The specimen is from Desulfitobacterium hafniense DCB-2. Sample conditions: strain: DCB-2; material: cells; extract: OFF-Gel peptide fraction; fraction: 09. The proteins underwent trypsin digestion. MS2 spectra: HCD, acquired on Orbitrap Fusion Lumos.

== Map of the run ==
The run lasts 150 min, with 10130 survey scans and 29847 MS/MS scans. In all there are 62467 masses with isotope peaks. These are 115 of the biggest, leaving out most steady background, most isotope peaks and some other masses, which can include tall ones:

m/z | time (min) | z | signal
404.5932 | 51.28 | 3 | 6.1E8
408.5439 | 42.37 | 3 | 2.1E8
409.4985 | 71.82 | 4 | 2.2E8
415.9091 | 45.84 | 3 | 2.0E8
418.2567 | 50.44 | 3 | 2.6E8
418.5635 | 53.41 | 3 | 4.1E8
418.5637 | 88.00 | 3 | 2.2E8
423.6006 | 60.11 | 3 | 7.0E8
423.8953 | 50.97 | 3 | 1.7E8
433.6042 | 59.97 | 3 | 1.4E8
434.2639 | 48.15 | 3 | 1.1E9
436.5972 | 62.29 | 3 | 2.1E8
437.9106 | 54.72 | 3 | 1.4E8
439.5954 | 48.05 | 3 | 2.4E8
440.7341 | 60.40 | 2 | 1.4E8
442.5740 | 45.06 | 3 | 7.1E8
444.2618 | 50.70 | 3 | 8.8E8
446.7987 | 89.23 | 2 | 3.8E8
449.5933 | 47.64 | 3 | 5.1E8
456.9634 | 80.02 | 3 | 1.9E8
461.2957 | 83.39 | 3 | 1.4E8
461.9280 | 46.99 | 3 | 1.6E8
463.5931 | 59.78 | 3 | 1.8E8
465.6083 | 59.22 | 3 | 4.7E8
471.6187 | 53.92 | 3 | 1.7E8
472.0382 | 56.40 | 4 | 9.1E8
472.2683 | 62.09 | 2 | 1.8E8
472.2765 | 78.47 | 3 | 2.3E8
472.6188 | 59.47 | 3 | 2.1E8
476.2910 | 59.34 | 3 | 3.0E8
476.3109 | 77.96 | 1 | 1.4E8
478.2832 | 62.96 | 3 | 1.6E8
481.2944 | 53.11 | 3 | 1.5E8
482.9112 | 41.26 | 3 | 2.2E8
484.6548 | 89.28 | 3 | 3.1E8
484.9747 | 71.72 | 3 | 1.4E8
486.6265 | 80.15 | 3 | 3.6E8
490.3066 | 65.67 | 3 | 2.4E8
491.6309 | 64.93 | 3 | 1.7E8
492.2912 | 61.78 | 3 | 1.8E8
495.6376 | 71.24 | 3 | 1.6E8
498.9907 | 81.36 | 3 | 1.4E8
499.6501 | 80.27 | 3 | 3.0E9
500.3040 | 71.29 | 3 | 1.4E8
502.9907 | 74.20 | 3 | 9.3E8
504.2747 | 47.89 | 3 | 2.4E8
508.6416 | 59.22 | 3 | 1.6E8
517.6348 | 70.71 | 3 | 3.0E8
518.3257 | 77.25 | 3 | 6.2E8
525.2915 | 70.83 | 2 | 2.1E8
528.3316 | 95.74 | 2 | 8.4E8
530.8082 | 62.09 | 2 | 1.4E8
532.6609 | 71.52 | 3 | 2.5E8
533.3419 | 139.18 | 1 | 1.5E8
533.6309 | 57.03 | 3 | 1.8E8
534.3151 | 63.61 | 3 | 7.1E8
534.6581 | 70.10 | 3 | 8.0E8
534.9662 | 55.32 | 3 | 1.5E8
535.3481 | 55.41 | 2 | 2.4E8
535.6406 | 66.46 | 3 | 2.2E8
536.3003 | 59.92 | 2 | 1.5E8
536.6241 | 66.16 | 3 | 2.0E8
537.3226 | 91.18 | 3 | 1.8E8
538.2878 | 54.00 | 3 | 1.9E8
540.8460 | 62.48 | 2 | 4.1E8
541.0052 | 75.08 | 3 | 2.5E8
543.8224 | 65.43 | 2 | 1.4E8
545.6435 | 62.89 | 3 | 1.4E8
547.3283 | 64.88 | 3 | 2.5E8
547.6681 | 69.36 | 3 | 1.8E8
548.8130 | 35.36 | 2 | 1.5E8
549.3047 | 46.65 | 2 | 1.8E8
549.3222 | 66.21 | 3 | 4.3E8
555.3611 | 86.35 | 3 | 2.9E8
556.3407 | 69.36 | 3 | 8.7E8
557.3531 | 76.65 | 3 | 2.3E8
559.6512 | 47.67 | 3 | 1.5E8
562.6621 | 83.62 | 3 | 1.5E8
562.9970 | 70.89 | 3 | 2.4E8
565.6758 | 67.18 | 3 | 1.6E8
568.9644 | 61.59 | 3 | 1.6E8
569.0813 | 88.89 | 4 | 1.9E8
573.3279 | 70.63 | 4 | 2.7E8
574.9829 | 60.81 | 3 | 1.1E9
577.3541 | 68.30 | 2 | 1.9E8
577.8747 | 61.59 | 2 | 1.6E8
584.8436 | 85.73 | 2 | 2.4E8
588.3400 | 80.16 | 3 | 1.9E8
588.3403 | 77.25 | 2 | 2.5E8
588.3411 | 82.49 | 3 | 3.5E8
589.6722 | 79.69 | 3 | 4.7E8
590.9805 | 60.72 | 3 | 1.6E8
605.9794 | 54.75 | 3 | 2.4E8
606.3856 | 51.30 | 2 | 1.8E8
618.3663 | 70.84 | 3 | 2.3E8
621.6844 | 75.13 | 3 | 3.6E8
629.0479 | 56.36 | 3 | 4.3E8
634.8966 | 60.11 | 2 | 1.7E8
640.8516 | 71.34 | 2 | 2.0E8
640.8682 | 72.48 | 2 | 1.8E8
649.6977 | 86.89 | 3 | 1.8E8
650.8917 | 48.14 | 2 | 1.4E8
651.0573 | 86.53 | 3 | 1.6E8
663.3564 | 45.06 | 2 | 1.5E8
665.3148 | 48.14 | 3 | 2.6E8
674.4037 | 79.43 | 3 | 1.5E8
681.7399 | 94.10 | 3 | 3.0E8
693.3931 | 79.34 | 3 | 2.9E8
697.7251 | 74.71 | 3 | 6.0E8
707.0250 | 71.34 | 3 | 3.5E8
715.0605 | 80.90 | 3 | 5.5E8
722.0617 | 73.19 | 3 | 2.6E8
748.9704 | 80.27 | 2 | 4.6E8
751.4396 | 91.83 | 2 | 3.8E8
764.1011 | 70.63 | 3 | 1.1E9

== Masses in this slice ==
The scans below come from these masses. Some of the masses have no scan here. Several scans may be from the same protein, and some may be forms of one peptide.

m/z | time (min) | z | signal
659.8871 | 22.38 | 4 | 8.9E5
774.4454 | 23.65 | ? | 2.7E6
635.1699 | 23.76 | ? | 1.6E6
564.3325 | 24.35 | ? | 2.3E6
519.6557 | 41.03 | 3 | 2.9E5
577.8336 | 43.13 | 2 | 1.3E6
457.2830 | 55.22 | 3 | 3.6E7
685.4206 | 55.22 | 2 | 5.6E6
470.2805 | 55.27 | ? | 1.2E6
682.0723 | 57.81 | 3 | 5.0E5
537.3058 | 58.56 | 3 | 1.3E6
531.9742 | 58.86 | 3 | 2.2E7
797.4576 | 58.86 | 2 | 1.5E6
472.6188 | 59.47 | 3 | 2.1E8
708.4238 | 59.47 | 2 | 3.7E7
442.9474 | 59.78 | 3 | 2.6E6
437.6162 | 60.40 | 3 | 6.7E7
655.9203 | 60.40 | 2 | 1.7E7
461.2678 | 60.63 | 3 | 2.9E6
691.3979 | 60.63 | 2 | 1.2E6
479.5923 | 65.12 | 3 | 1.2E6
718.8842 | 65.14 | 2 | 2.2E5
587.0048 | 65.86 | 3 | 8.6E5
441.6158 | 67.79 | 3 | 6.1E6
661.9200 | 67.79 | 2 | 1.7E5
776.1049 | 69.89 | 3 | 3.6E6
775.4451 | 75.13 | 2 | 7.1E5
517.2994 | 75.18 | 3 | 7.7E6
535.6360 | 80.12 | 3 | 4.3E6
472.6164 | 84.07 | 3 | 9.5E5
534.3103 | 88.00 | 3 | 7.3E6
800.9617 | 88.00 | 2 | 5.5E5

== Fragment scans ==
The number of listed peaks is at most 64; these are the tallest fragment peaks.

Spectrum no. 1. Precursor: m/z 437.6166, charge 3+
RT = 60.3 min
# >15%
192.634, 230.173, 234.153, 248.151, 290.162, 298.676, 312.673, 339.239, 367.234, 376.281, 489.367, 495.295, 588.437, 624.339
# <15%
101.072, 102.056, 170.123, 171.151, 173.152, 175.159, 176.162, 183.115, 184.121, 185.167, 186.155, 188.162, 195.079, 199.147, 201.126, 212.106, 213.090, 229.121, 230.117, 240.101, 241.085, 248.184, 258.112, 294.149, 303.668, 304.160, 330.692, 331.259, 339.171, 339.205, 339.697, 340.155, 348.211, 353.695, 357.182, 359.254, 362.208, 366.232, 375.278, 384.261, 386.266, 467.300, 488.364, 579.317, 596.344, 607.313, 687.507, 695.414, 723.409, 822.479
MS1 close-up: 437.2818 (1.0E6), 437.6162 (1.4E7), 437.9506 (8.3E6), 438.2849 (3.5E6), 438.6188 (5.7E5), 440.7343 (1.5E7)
Suggested sequence: [TMT6plex]-HQEVVLK[TMT6plex] - 99%
Annotation:
y1: 376.281
y2: 489.367
y3: 588.437
y4: 687.507
b1: 367.234
b1²⁺: 184.121
b2: 495.295
b2²⁺: 248.151
b3: 624.339
b3²⁺: 312.673
b4: 723.409
b4²⁺: 362.208
b5: 822.479
y1-NH3: 359.254
b3-NH3: 607.313
b3-H2O²⁺: 303.668
b3-NH3²⁺: 304.160
b4-NH3²⁺: 353.695
a1: 339.239
a2: 467.300
a3: 596.344
a4: 695.414
internal VV-CO: 171.151
internal VV: 199.147
internal EV-CO: 201.126
internal EV: 229.121
internal QE-CO: 230.117
internal QE-H2O: 240.101
internal QE: 258.112
internal QEV-H2O: 339.171
internal QEV: 357.182
imm Q: 101.072
imm E: 102.056
cleaved tag: 230.173

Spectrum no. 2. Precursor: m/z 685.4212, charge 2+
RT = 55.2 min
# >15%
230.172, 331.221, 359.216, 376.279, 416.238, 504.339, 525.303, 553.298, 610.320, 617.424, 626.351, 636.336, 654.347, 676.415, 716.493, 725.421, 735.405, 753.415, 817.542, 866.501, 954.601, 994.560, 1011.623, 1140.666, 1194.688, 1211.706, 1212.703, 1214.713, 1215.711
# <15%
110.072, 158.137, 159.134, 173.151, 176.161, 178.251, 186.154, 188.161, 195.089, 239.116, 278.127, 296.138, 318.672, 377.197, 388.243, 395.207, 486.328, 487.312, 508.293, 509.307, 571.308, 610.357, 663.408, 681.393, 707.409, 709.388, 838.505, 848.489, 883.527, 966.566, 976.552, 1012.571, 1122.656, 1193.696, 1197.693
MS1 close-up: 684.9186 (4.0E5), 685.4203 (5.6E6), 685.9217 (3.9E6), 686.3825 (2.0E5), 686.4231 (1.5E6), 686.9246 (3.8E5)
Suggested sequence: [TMT6plex]-EGHTVIQK[TMT6plex] - 99%
Annotation:
y1: 376.279
y2: 504.339
y3: 617.424
y4: 716.493
y5: 817.542
y6: 954.601
y7: 1011.623
b1: 359.216
b2: 416.238
b3: 553.298
b4: 654.347
b5: 753.415
b6: 866.501
b7: 994.560
y2-H2O: 486.328
y2-NH3: 487.312
b4-H2O: 636.336
b4-H2O²⁺: 318.672
b5-H2O: 735.405
b6-H2O: 848.489
b7-H2O: 976.552
a1: 331.221
a2: 388.243
a3: 525.303
a4: 626.351
a5: 725.421
a6: 838.505
a7: 966.566
precursor-H2O²⁺: 676.415
internal GH: 195.089
internal HT: 239.116
internal GHT-H2O: 278.127
internal GHT: 296.138
internal GHTV: 395.207
imm H: 110.072
cleaved tag: 230.172

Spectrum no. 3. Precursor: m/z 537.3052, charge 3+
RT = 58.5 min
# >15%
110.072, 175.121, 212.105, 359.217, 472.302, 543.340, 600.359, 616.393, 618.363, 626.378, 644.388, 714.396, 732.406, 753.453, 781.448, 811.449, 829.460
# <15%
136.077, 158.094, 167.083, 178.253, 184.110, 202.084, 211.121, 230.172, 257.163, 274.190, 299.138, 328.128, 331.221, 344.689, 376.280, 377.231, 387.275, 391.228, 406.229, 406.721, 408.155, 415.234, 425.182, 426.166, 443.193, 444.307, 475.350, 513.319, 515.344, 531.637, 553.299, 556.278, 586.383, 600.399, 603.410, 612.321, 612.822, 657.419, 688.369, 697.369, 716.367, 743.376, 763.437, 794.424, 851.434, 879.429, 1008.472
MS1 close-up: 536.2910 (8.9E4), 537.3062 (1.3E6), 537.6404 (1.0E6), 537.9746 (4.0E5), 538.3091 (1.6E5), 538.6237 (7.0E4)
Suggested sequence: not identified

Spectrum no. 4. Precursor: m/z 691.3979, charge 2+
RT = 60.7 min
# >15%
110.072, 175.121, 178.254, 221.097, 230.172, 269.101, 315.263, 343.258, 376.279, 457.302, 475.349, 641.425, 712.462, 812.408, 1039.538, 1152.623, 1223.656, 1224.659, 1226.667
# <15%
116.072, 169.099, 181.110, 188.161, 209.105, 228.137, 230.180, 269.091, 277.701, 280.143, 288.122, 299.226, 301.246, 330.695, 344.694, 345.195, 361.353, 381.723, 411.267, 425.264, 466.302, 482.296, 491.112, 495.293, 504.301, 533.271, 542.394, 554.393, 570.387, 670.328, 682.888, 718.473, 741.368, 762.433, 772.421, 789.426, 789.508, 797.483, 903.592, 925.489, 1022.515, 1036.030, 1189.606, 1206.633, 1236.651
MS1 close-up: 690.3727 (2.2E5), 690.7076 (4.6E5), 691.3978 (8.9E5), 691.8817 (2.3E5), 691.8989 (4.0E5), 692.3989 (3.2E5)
Suggested sequence: [TMT6plex]-INIAAHASAER - 99%
Annotation:
y1: 175.121
y5: 533.271
y6: 670.328
y7: 741.368
y8: 812.408
y9: 925.489
y10: 1039.538
b1: 343.258
b2: 457.302
b3: 570.387
b4: 641.425
b5: 712.462
b6²⁺: 425.264
b8²⁺: 504.301
y10-NH3: 1022.515
b8-H2O²⁺: 495.293
a1: 315.263
a3: 542.394
precursor-NH3²⁺: 682.888
internal AAH: 280.143
internal SAE: 288.122
imm H: 110.072
cleaved tag: 230.172

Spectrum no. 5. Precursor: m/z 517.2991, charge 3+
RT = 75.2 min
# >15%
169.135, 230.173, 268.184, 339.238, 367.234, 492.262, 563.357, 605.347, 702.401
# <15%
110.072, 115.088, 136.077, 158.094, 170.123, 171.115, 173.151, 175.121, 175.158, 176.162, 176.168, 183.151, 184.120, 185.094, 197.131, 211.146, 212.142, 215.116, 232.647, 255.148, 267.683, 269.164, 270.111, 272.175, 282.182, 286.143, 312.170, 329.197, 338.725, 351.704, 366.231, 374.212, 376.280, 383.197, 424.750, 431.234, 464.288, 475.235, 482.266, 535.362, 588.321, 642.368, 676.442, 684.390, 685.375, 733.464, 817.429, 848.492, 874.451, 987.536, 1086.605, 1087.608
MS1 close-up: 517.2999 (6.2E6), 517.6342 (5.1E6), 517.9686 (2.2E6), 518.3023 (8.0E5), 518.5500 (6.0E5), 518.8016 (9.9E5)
Suggested sequence: [TMT6plex]-HPVLGDPLYGPR - 99%
Annotation:
y1: 175.121
y2: 272.175
y3: 329.197
y4: 492.262
y5: 605.347
y6: 702.401
y6²⁺: 351.704
y7: 817.429
y8: 874.451
y9: 987.536
y10: 1086.605
b1: 367.234
b1²⁺: 184.120
b2: 464.288
b2²⁺: 232.647
b3: 563.357
b3²⁺: 282.182
b4: 676.442
b4²⁺: 338.725
b5: 733.464
b6: 848.492
b6²⁺: 424.750
y1-NH3: 158.094
y2-NH3: 255.148
y3-NH3: 312.170
y4-NH3: 475.235
y5-NH3: 588.321
y6-NH3: 685.375
a1: 339.238
a3: 535.362
internal PV-CO: 169.135
internal LG: 171.115
internal PL-CO: 183.151
internal PV: 197.131
internal PL: 211.146
internal GDP: 270.111
internal LGD: 286.143
internal PLY: 374.212
internal LGDP: 383.197
internal PLYG: 431.234
internal PVLGD: 482.266
imm H: 110.072
imm Y: 136.077
cleaved tag: 230.173
y10 iso1: 1087.608

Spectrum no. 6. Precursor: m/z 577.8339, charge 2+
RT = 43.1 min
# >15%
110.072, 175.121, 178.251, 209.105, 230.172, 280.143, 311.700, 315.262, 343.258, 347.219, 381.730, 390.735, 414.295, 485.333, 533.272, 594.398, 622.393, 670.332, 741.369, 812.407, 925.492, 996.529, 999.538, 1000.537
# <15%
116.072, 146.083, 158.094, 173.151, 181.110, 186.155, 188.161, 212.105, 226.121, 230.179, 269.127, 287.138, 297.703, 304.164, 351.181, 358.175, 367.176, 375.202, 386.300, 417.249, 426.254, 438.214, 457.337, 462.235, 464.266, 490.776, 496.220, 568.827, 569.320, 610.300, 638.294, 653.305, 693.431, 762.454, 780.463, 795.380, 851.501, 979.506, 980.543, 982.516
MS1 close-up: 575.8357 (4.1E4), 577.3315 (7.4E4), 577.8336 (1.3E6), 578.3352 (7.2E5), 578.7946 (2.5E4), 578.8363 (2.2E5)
Relative to scan 4, the neutral mass is about 227.13 Da lighter. Recurring here: scan 4's b1, y1, y5, y6, y7 and y8. Shifted by that mass, divided by the ion's charge: that scan's b4 to 414.295 (b2 here), b5 to 485.333 (b3 here), b6²⁺ to 311.700 (b4²⁺ here), b8²⁺ to 390.735 (b6²⁺ here).
Suggested sequence: [TMT6plex]-IAAHASAER - 99%
Annotation:
y1: 175.121
y2: 304.164
y3: 375.202
y4: 462.235
y5: 533.272
y6: 670.332
y7: 741.369
y8: 812.407
b1: 343.258
b2: 414.295
b3: 485.333
b4: 622.393
b4²⁺: 311.700
b5: 693.431
b5²⁺: 347.219
b6: 780.463
b6²⁺: 390.735
b7: 851.501
b7²⁺: 426.254
b8: 980.543
b8²⁺: 490.776
y1-NH3: 158.094
y2-NH3: 287.138
y3-NH3: 358.175
y6-NH3: 653.305
y8-NH3: 795.380
b6-H2O: 762.454
b6-H2O²⁺: 381.730
b7-H2O²⁺: 417.249
a1: 315.262
a2: 386.300
a3: 457.337
a4: 594.398
precursor-H2O²⁺: 568.827
precursor-NH3²⁺: 569.320
internal AH-CO: 181.110
internal AH: 209.105
internal AAH: 280.143
internal AAHA: 351.181
internal AHAS: 367.176
imm H: 110.072
cleaved tag: 230.172

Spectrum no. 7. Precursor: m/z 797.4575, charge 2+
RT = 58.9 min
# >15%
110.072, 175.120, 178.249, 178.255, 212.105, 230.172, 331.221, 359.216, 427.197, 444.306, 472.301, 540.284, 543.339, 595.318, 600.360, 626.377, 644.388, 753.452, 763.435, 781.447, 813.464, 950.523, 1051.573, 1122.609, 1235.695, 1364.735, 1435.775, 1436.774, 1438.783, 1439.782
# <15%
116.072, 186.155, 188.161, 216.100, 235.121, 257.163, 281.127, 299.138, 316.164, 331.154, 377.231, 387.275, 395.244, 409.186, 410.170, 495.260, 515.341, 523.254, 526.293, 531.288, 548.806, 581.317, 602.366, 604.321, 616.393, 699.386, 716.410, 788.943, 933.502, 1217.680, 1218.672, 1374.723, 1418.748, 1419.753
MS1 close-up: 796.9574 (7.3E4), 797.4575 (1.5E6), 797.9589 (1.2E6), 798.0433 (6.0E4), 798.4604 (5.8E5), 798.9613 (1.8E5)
Suggested sequence: [TMT6plex]-ELATHPNSQIVR - 99%
Annotation:
y1: 175.120
y3: 387.275
y5: 602.366
y6: 716.410
y7: 813.464
y8: 950.523
y9: 1051.573
y9²⁺: 526.293
y10: 1122.609
y11: 1235.695
b1: 359.216
b2: 472.301
b3: 543.339
b4: 644.388
b5: 781.447
b9²⁺: 604.321
y2-NH3: 257.163
y6-NH3: 699.386
y8-NH3: 933.502
y11-H2O: 1217.680
y11-NH3: 1218.672
b4-H2O: 626.377
b5-H2O: 763.435
b8-H2O²⁺: 531.288
b9-H2O²⁺: 595.318
a1: 331.221
a2: 444.306
a3: 515.341
a4: 616.393
a5: 753.452
precursor-NH3²⁺: 788.943
internal PN: 212.105
internal SQ: 216.100
internal HP: 235.121
internal PNS-H2O: 281.127
internal PNS: 299.138
internal PNSQ: 427.197
internal PNSQI: 540.284
imm H: 110.072
cleaved tag: 230.172

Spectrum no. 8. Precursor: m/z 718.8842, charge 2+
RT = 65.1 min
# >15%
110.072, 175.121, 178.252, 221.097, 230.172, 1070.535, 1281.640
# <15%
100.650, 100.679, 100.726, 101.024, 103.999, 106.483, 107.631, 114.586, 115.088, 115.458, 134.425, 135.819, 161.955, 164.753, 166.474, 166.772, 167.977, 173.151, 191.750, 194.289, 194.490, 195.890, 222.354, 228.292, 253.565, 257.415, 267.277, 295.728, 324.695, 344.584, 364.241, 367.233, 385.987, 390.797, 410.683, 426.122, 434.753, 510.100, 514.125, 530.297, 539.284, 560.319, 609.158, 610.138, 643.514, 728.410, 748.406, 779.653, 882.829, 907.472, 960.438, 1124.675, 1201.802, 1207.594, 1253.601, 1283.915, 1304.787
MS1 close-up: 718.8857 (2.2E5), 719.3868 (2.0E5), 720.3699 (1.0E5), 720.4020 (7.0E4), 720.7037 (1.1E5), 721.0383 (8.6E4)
Suggested sequence: [TMT6plex]-HYFAEGITNR - 99%
Annotation:
y1: 175.121
y5: 560.319
y8: 907.472
y9: 1070.535
b1: 367.233
b2: 530.297
b4: 748.406
imm H: 110.072
cleaved tag: 230.172

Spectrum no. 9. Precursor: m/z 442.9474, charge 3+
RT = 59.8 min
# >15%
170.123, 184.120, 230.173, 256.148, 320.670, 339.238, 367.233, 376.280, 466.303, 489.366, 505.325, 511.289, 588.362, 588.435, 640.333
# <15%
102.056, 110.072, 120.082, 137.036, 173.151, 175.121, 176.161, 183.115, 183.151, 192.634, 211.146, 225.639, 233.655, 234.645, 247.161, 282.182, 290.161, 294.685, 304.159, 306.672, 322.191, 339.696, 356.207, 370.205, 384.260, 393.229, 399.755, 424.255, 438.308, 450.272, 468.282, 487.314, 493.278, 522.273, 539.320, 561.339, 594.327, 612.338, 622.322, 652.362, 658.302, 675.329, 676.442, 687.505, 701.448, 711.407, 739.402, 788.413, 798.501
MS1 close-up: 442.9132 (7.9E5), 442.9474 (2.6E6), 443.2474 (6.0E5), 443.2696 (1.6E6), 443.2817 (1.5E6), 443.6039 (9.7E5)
Suggested sequence: no peptide assigned

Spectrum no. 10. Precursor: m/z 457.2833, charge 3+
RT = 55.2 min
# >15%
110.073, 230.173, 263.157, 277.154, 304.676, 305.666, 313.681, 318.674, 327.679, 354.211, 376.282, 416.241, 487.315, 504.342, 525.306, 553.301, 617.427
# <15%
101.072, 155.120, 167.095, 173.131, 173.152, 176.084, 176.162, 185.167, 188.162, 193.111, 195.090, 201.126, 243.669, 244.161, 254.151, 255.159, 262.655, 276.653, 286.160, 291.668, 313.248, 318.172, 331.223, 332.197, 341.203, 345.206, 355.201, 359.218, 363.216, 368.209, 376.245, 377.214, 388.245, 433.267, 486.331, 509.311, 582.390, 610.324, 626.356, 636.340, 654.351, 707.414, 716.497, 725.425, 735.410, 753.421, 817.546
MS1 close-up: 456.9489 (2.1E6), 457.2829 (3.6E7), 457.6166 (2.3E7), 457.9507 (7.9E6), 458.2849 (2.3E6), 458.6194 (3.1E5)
Same neutral mass as scan 2, in a different charge state and at about the same time. The peaks in common include that scan's b3, b4, b5, y1, y2, y3, y4 and y5.
Suggested sequence: [TMT6plex]-EGHTVIQK[TMT6plex] - 99%
Annotation:
y1: 376.282
y2: 504.342
y3: 617.427
y4: 716.497
y5: 817.546
b1: 359.218
b2: 416.241
b3: 553.301
b3²⁺: 277.154
b4: 654.351
b4²⁺: 327.679
b5: 753.421
b5²⁺: 377.214
y2-H2O: 486.331
y2-NH3: 487.315
y2-NH3²⁺: 244.161
b4-H2O: 636.340
b4-H2O²⁺: 318.674
b5-H2O: 735.410
b5-H2O²⁺: 368.209
a1: 331.223
a2: 388.245
a3: 525.306
a4: 626.356
a5: 725.425
internal GH-CO: 167.095
internal TV-CO: 173.131
internal GH: 195.090
internal TV: 201.126
imm Q: 101.072
imm H: 110.073
cleaved tag: 230.173

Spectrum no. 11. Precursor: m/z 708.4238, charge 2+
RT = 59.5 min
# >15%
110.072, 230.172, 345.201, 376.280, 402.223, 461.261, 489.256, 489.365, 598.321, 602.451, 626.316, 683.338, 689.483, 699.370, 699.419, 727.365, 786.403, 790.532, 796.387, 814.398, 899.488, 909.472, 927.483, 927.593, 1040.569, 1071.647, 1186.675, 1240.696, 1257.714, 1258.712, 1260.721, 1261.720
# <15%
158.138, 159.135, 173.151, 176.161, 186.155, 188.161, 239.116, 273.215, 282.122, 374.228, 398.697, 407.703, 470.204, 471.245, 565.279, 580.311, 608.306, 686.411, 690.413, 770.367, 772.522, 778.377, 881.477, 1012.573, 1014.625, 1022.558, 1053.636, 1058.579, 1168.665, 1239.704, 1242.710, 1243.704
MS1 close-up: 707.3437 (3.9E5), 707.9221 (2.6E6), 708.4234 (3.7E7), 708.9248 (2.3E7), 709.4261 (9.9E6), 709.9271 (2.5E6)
Suggested sequence: [TMT6plex]-DGSHTSIIK[TMT6plex] - 99%
Annotation:
y1: 376.280
y2: 489.365
y3: 602.451
y4: 689.483
y5: 790.532
y6: 927.593
y7: 1014.625
y8: 1071.647
b1: 345.201
b2: 402.223
b3: 489.256
b4: 626.316
b5: 727.365
b6: 814.398
b6²⁺: 407.703
b7: 927.483
b8: 1040.569
y5-H2O: 772.522
y8-H2O: 1053.636
b3-H2O: 471.245
b4-H2O: 608.306
b6-H2O: 796.387
b6-H2O²⁺: 398.697
b7-H2O: 909.472
b8-H2O: 1022.558
a2: 374.228
a3: 461.261
a4: 598.321
a5: 699.370
a6: 786.403
a7: 899.488
a8: 1012.573
precursor-H2O²⁺: 699.419
internal HT: 239.116
internal GSH: 282.122
imm H: 110.072
cleaved tag: 230.172

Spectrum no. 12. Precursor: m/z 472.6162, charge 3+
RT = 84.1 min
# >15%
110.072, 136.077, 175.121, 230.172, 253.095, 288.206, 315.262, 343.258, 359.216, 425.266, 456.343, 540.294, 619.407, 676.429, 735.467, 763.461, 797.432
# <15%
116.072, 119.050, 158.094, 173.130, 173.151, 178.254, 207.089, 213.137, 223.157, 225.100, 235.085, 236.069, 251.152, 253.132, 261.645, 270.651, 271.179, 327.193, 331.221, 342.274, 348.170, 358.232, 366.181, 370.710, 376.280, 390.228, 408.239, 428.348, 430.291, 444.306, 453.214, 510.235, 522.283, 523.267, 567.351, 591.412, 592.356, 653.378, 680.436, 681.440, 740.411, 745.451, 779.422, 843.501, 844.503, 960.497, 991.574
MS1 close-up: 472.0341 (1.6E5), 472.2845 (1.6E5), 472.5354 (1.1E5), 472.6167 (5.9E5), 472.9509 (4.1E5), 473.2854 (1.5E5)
Suggested sequence: [TMT6plex]-ILYGSIDHLR - 99%
Annotation:
y1: 175.121
y2: 288.206
y3: 425.266
y3²⁺: 213.137
y4: 540.294
y4²⁺: 270.651
y5: 653.378
y5²⁺: 327.193
y6: 740.411
y6²⁺: 370.710
y7: 797.432
y8: 960.497
b1: 343.258
b2: 456.343
b3: 619.407
b4: 676.429
b5: 763.461
b7: 991.574
y1-NH3: 158.094
y2-NH3: 271.179
y3-NH3: 408.239
y4-H2O: 522.283
y4-NH3: 523.267
y4-H2O²⁺: 261.645
y7-H2O: 779.422
b5-H2O: 745.451
a1: 315.262
a2: 428.348
a3: 591.412
a5: 735.467
internal HL-CO: 223.157
internal DH-CO: 225.100
internal HL: 251.152
internal DH: 253.095
internal IDH: 366.181
internal SIDH: 453.214
imm H: 110.072
imm Y: 136.077
cleaved tag: 230.172

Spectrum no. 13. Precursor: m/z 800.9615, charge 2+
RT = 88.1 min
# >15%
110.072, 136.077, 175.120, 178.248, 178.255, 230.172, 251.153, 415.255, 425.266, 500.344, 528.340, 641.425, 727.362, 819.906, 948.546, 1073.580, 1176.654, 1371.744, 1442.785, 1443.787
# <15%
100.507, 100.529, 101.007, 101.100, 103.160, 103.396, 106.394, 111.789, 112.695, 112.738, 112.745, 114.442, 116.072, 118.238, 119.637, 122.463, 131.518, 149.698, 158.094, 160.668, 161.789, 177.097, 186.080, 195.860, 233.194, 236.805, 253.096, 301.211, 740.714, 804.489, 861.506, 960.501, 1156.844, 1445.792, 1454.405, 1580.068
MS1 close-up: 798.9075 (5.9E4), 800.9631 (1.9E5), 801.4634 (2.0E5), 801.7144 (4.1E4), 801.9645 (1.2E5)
Relative to scan 12, the neutral mass is about 185.08 Da heavier. Recurring here: that scan's y1, y3 and y8. Moved by the same mass: that scan's b1 to 528.340 (b3 here), b2 to 641.425 (b4 here), b3 to 804.489 (b5 here), b4 to 861.506 (b6 here), b5 to 948.546 (b7 here).
Suggested sequence: [TMT6plex]-ANILYGSIDHLR - 99%
Annotation:
y1: 175.120
y3: 425.266
y8: 960.501
y9: 1073.580
b1: 301.211
b2: 415.255
b3: 528.340
b4: 641.425
b5: 804.489
b6: 861.506
b7: 948.546
b9: 1176.654
y1-NH3: 158.094
a3: 500.344
internal HL: 251.153
internal DH: 253.096
imm H: 110.072
imm Y: 136.077
cleaved tag: 230.172

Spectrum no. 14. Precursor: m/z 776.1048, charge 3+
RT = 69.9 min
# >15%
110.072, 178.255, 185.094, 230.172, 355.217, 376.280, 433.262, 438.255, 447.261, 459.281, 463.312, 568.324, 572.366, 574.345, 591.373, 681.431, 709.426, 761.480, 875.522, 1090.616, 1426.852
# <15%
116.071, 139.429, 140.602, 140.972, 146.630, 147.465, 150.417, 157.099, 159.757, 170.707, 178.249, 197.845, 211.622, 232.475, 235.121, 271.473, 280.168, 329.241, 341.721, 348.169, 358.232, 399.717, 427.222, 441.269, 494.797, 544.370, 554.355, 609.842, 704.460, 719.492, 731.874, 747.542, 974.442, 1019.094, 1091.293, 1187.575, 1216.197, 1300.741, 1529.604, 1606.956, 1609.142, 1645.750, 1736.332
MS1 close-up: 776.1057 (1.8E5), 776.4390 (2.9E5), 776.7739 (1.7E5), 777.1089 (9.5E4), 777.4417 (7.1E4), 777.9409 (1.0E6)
Suggested sequence: [TMT6plex]-QTLHPSLETSQNGLQSK[TMT6plex] - 99%
Annotation:
y1: 376.280
y2: 463.312
y3: 591.373
y4: 704.460
y5: 761.480
y6: 875.522
y8: 1090.616
b1: 358.232
b2: 459.281
b3: 572.366
b4: 709.426
b4²⁺: 355.217
b6²⁺: 447.261
b8²⁺: 568.324
y3-NH3: 574.345
b2-H2O: 441.269
b3-H2O: 554.355
b6-H2O²⁺: 438.255
b7-H2O²⁺: 494.797
b9-H2O²⁺: 609.842
a3: 544.370
a4: 681.431
internal PS-CO: 157.099
internal PS: 185.094
internal HP: 235.121
internal PSLE: 427.222
imm H: 110.072
cleaved tag: 230.172

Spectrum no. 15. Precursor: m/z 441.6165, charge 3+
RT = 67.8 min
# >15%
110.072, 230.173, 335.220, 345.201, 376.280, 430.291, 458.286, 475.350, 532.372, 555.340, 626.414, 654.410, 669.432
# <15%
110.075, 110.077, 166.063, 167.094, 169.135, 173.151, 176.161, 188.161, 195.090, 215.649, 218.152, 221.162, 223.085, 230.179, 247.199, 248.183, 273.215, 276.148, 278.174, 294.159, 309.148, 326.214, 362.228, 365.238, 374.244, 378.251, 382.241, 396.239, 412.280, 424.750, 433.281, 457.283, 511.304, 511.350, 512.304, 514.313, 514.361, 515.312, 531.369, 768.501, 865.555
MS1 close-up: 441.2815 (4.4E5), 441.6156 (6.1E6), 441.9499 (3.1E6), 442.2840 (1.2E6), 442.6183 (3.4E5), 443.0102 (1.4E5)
Suggested sequence: [TMT6plex]-DIPVHGVK[TMT6plex] - 99%
Annotation:
y1: 376.280
y2: 475.350
y3: 532.372
y4: 669.432
y4²⁺: 335.220
y5: 768.501
y6: 865.555
y6²⁺: 433.281
b1: 345.201
b2: 458.286
b3: 555.340
b4: 654.410
b5²⁺: 396.239
b6²⁺: 424.750
y3-H2O: 514.361
a2: 430.291
a4: 626.414
internal HG-CO: 167.094
internal HG: 195.090
internal VHG: 294.159
imm H: 110.072
cleaved tag: 230.173

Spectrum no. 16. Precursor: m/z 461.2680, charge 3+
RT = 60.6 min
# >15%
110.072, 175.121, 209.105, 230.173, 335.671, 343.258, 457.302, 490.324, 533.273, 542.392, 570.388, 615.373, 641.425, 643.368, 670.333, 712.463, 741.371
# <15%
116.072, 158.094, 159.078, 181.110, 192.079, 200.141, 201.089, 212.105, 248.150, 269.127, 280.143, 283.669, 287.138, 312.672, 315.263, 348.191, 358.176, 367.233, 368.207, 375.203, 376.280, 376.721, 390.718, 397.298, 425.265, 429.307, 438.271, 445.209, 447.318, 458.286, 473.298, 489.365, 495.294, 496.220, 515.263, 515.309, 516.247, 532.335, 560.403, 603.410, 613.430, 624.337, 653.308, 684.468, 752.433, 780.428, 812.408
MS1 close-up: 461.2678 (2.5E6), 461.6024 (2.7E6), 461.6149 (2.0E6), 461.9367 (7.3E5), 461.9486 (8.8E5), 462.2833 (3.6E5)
The same neutral mass as scan 4, in a different charge state and at about the same time. Recurring here: scan 4's b4, b5, b6²⁺, y1, y5, y6, y7 and y8.
Suggested sequence: [TMT6plex]-INIAAHASAER - 99%
Annotation:
y1: 175.121
y3: 375.203
y5: 533.273
y6: 670.333
y6²⁺: 335.671
y7: 741.371
y8: 812.408
b1: 343.258
b2: 457.302
b3: 570.388
b4: 641.425
b5: 712.463
b6²⁺: 425.265
y1-NH3: 158.094
y2-NH3: 287.138
y3-NH3: 358.176
y4-NH3: 445.209
y5-H2O: 515.263
y5-NH3: 516.247
y6-NH3: 653.308
b8-H2O²⁺: 495.294
a1: 315.263
a2: 429.307
a3: 542.392
a4: 613.430
a5: 684.468
internal AS: 159.078
internal AH-CO: 181.110
internal AE: 201.089
internal AH: 209.105
internal AAH: 280.143
imm H: 110.072
cleaved tag: 230.173

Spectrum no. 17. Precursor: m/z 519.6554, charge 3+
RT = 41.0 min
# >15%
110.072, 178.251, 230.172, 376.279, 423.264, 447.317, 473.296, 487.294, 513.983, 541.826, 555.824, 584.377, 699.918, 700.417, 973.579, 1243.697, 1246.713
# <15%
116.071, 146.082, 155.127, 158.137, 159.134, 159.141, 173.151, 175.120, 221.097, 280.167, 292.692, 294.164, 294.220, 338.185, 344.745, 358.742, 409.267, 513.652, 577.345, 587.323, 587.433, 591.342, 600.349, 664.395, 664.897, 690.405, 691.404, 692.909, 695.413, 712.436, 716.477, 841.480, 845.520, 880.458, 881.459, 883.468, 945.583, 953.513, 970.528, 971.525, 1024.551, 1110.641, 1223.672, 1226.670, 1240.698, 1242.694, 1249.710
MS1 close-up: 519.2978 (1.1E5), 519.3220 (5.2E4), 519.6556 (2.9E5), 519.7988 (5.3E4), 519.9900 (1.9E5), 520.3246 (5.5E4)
Suggested sequence: [TMT6plex]-K[TMT6plex]Q[Deamidated]EQHAK[TMT6plex] - 99%
Annotation:
y1: 376.279
y2: 447.317
y3: 584.377
y3²⁺: 292.692
y4: 712.436
y5: 841.480
y6: 970.528
b1: 587.433
b1²⁺: 294.220
b2: 716.477
b2²⁺: 358.742
b3: 845.520
b3²⁺: 423.264
b4: 973.579
b4²⁺: 487.294
b5: 1110.641
b5²⁺: 555.824
b6²⁺: 591.342
y4-NH3: 695.413
a4: 945.583
precursor-H2O³⁺: 513.652
precursor-NH3³⁺: 513.983
imm H: 110.072
cleaved tag: 230.172
y6 iso1: 971.525

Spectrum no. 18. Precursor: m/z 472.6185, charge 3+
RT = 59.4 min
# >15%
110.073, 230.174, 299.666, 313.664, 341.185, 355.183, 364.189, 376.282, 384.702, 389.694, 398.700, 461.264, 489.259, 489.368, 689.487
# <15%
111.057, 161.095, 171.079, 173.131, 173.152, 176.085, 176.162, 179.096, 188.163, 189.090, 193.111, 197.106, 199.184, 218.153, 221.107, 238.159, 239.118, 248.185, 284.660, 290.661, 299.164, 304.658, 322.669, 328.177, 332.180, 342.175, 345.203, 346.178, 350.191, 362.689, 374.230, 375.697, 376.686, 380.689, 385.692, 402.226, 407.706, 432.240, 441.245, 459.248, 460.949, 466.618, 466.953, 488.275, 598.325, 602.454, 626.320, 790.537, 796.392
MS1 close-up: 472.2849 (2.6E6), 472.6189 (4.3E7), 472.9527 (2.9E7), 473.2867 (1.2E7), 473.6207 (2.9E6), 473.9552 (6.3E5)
Same neutral mass as scan 11, in a different charge state and at about the same time. The peaks in common include that scan's b3, b4, b6²⁺, y1, y2, y3, y4 and y5.
Suggested sequence: [TMT6plex]-DGSHTSIIK[TMT6plex] - 99%
Annotation:
y1: 376.282
y2: 489.368
y3: 602.454
y4: 689.487
y5: 790.537
b1: 345.203
b2: 402.226
b3: 489.259
b4: 626.320
b4²⁺: 313.664
b5²⁺: 364.189
b6²⁺: 407.706
b4-H2O²⁺: 304.658
b5-H2O²⁺: 355.183
b6-H2O: 796.392
b6-H2O²⁺: 398.700
a2: 374.230
a3: 461.264
a4: 598.325
precursor-H2O³⁺: 466.618
internal TS-CO: 161.095
internal TS-H2O: 171.079
internal TS: 189.090
internal HT-H2O: 221.107
internal HT: 239.118
imm H: 110.073
cleaved tag: 230.174
precursor-H2O³⁺ iso1: 466.953

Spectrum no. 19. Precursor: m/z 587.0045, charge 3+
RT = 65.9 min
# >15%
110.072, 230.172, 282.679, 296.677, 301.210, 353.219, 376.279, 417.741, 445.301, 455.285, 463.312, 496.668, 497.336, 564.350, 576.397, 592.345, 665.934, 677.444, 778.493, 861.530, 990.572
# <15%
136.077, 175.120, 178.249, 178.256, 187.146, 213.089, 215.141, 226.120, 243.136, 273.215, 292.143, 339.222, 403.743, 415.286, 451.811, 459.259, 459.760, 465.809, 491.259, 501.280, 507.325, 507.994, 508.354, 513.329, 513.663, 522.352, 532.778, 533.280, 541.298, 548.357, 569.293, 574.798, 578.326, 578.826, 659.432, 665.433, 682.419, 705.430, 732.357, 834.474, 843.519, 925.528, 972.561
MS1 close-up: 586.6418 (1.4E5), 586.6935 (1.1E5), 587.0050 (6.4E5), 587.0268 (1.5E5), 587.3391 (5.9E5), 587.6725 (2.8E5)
Suggested sequence: [TMT6plex]-APGHIEM[Oxidation]TTLSK[TMT6plex] - 99%
Annotation:
y1: 376.279
y2: 463.312
y3: 576.397
y4: 677.444
y5: 778.493
y6: 925.528
b1: 301.210
b3: 455.285
b4: 592.345
b4²⁺: 296.677
b5: 705.430
b5²⁺: 353.219
b6: 834.474
b6²⁺: 417.741
b7²⁺: 491.259
y2-H2O: 445.301
y4-H2O: 659.432
y6-CH4SO: 861.530
y7-CH4SO: 990.572
b8-H2O²⁺: 532.778
a1: 273.215
a4: 564.350
internal TL-CO: 187.146
internal TL: 215.141
internal IE: 243.136
internal PGH: 292.143
imm H: 110.072
cleaved tag: 230.172

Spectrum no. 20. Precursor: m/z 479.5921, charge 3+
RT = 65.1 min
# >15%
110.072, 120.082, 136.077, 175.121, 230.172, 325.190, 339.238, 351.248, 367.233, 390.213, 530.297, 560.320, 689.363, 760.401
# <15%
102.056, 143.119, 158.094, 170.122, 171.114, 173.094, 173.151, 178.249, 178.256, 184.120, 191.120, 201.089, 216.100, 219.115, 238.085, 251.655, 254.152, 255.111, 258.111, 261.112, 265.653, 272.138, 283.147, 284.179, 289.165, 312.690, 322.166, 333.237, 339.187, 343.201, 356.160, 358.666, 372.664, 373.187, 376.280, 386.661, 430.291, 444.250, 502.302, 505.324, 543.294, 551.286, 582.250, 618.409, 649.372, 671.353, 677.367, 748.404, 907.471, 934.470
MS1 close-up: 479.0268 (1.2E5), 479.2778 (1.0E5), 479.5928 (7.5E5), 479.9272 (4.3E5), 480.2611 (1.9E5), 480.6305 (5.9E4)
Same neutral mass as scan 8, in a different charge state and at about the same time. The peaks in common include that scan's b1, b2, b4, y1, y5 and y8.
Suggested sequence: [TMT6plex]-HYFAEGITNR - 99%
Annotation:
y1: 175.121
y2: 289.165
y3: 390.213
y5: 560.320
y6: 689.363
y7: 760.401
y8: 907.471
b1: 367.233
b1²⁺: 184.120
b2: 530.297
b2²⁺: 265.653
b3: 677.367
b3²⁺: 339.187
b4: 748.404
b6: 934.470
y1-NH3: 158.094
y2-NH3: 272.138
y3-NH3: 373.187
y5-NH3: 543.294
y6-H2O: 671.353
a1: 339.238
a2: 502.302
a3: 649.372
internal GI-CO: 143.119
internal GI: 171.114
internal AE-CO: 173.094
internal FA-CO: 191.120
internal AE: 201.089
internal TN: 216.100
internal FA: 219.115
internal AEG: 258.111
imm E: 102.056
imm H: 110.072
imm F: 120.082
imm Y: 136.077
cleaved tag: 230.172

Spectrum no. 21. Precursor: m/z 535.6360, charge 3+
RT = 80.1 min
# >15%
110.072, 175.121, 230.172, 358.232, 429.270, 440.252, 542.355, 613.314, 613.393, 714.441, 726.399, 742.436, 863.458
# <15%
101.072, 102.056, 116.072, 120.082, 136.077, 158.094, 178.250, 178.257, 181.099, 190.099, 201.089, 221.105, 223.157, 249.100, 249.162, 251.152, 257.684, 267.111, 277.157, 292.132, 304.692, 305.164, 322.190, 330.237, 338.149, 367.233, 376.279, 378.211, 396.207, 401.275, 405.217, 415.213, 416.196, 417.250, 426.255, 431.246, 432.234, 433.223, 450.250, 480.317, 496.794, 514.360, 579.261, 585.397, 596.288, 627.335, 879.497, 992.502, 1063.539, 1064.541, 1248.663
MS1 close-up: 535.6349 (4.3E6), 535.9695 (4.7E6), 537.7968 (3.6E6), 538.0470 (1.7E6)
Suggested sequence: [TMT6plex]-QAIAEHLYQFR - 99%
Annotation:
y1: 175.121
y2: 322.190
y3: 450.250
y4: 613.314
y5: 726.399
y6: 863.458
y6²⁺: 432.234
y7: 992.502
y8: 1063.539
b1: 358.232
b2: 429.270
b3: 542.355
b4: 613.393
b5: 742.436
b6: 879.497
b6²⁺: 440.252
b7²⁺: 496.794
y1-NH3: 158.094
y2-NH3: 305.164
y3-NH3: 433.223
y4-NH3: 596.288
b6-H2O²⁺: 431.246
a1: 330.237
a2: 401.275
a3: 514.360
a4: 585.397
a5: 714.441
internal AE: 201.089
internal HL-CO: 223.157
internal EH-H2O: 249.100
internal LY-CO: 249.162
internal HL: 251.152
internal EH: 267.111
internal LY: 277.157
internal YQ: 292.132
internal AEH: 338.149
internal LYQ: 405.217
imm Q: 101.072
imm E: 102.056
imm H: 110.072
imm F: 120.082
imm Y: 136.077
cleaved tag: 230.172
y8 iso1: 1064.541

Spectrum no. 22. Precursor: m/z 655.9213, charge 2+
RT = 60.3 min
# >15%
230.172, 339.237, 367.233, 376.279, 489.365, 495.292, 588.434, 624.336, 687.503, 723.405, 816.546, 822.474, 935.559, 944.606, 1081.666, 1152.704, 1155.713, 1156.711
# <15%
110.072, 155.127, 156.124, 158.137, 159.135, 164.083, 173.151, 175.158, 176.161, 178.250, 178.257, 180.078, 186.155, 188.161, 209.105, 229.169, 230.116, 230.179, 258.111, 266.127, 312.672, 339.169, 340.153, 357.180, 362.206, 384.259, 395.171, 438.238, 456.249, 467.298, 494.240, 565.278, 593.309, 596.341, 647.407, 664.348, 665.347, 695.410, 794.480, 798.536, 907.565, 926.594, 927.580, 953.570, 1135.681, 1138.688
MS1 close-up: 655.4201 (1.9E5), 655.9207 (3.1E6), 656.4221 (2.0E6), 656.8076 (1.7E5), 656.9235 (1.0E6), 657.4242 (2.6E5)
The same neutral mass as scan 1, at another charge and at about the same time. Recurring here: that scan's b3, b4, b4²⁺, b5, y1, y2, y3 and y4.
Suggested sequence: [TMT6plex]-HQEVVLK[TMT6plex] - 99%
Annotation:
y1: 376.279
y2: 489.365
y3: 588.434
y4: 687.503
y5: 816.546
y6: 944.606
b1: 367.233
b2: 495.292
b3: 624.336
b4: 723.405
b4²⁺: 362.206
b5: 822.474
b6: 935.559
y5-H2O: 798.536
y6-H2O: 926.594
y6-NH3: 927.580
a1: 339.237
a2: 467.298
a3: 596.341
a4: 695.410
a5: 794.480
a6: 907.565
precursor-NH3²⁺: 647.407
internal QE-CO: 230.116
internal QE: 258.111
internal QEV-H2O: 339.169
internal QEV: 357.180
internal QEVV: 456.249
imm H: 110.072
cleaved tag: 230.172

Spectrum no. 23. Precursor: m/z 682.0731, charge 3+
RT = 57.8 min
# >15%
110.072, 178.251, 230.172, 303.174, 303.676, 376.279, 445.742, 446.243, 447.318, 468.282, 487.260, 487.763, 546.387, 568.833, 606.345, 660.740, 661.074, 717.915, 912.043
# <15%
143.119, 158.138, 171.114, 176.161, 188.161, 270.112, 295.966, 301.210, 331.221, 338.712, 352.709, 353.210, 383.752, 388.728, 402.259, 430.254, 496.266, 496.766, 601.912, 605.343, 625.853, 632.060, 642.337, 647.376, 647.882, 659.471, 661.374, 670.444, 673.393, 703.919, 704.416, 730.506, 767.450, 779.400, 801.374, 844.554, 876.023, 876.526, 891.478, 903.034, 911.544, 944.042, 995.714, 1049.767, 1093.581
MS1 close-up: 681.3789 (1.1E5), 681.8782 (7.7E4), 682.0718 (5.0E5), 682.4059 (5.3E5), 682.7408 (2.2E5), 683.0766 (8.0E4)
Suggested sequence: [TMT6plex]-AEM[Oxidation]EHK[TMT6plex]NAIVAK[TMT6plex] - 99%
Annotation:
y1: 376.279
y2: 447.318
y3: 546.387
y4: 659.471
y5: 730.506
y6: 844.554
b1: 301.210
b2: 430.254
b4-CH4SO: 642.337
b5-CH4SO: 779.400
a2: 402.259
precursor-CH4SO³⁺: 660.740
imm H: 110.072
cleaved tag: 230.172
precursor-CH4SO³⁺ iso1: 661.074

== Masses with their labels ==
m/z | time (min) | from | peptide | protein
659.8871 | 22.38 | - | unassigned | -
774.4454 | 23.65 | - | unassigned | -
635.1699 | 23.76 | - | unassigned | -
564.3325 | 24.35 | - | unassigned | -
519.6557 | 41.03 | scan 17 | [TMT6plex]-K[TMT6plex]Q[Deamidated]EQHAK[TMT6plex] | tig
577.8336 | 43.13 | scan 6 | [TMT6plex]-IAAHASAER | Methylated DNA-protein cysteine methyltransferase (B8FTB7)
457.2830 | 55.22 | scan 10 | [TMT6plex]-EGHTVIQK[TMT6plex] | Methylated DNA-protein cysteine methyltransferase (B8FTB7)
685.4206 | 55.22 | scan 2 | [TMT6plex]-EGHTVIQK[TMT6plex] | Methylated DNA-protein cysteine methyltransferase (B8FTB7)
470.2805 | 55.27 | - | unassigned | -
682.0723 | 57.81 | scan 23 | [TMT6plex]-AEM[Oxidation]EHK[TMT6plex]NAIVAK[TMT6plex] | tig
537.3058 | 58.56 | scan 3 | unassigned | -
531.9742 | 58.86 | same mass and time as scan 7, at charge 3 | [TMT6plex]-ELATHPNSQIVR | metN
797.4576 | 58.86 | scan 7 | [TMT6plex]-ELATHPNSQIVR | metN
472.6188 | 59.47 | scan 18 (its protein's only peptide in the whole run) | [TMT6plex]-DGSHTSIIK[TMT6plex] | Beta sliding clamp (B8FXW7) (rests on one peptide)
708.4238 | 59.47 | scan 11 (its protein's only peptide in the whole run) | [TMT6plex]-DGSHTSIIK[TMT6plex] | Beta sliding clamp (B8FXW7) (rests on one peptide)
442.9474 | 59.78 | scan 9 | unassigned | -
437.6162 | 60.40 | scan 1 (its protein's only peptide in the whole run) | [TMT6plex]-HQEVVLK[TMT6plex] | Hydro-lyase, Fe-S type, tartrate/fumarate subfamily, alpha subunit (B8FVK0) (rests on one peptide)
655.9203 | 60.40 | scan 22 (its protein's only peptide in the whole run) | [TMT6plex]-HQEVVLK[TMT6plex] | Hydro-lyase, Fe-S type, tartrate/fumarate subfamily, alpha subunit (B8FVK0) (rests on one peptide)
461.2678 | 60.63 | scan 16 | [TMT6plex]-INIAAHASAER | Methylated DNA-protein cysteine methyltransferase (B8FTB7)
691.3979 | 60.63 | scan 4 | [TMT6plex]-INIAAHASAER | Methylated DNA-protein cysteine methyltransferase (B8FTB7)
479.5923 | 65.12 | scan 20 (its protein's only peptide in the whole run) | [TMT6plex]-HYFAEGITNR | ATPase (B8FYY0) (rests on one peptide)
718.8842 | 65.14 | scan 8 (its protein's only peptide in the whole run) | [TMT6plex]-HYFAEGITNR | ATPase (B8FYY0) (rests on one peptide)
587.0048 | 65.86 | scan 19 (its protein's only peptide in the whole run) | [TMT6plex]-APGHIEM[Oxidation]TTLSK[TMT6plex] | 2-dehydropantoate 2-reductase (B8FQK6) (rests on one peptide)
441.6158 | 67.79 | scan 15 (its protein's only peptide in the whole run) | [TMT6plex]-DIPVHGVK[TMT6plex] | Hydroxymethylpyrimidine/phosphomethylpyrimidine kinase (B8FUD6) (rests on one peptide)
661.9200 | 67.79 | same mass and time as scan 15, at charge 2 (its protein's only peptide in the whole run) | [TMT6plex]-DIPVHGVK[TMT6plex] | Hydroxymethylpyrimidine/phosphomethylpyrimidine kinase (B8FUD6) (rests on one peptide)
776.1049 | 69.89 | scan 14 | [TMT6plex]-QTLHPSLETSQNGLQSK[TMT6plex] | Transcriptional regulator, GntR family with aminotransferase domain (B8FZR2)
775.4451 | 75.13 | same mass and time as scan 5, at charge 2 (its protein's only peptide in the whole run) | [TMT6plex]-HPVLGDPLYGPR | Pseudouridine synthase (B8FT16) (rests on one peptide)
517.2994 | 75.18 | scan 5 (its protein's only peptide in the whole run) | [TMT6plex]-HPVLGDPLYGPR | Pseudouridine synthase (B8FT16) (rests on one peptide)
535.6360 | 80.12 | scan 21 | [TMT6plex]-QAIAEHLYQFR | Transcriptional regulator, GntR family with aminotransferase domain (B8FZR2)
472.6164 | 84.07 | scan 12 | [TMT6plex]-ILYGSIDHLR | metN
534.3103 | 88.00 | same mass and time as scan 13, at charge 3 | [TMT6plex]-ANILYGSIDHLR | metN
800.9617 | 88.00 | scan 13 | [TMT6plex]-ANILYGSIDHLR | metN

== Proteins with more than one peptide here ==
- Scans 2, 4, 6, 10 and 16: 3 peptides of Methylated DNA-protein cysteine methyltransferase (Dhaf_2320, B8FTB7). These scans cover residues 84-94 and 129-136 of its 154 residues.
- Scans 7, 12 and 13: 3 peptides of Methionine import ATP-binding protein MetN (metN, Q24QI5). These scans cover residues 256-267 and 291-302 of its 340 residues.
- Scans 14 and 21: 2 peptides of Transcriptional regulator, GntR family with aminotransferase domain (Dhaf_1076, B8FZR2). These scans cover residues 83-99 and 153-163 of its 472 residues.
- Scans 17 and 23: 2 peptides of Trigger factor (tig, B8FVI1). These scans cover residues 145-151 and 283-294 of its 426 residues.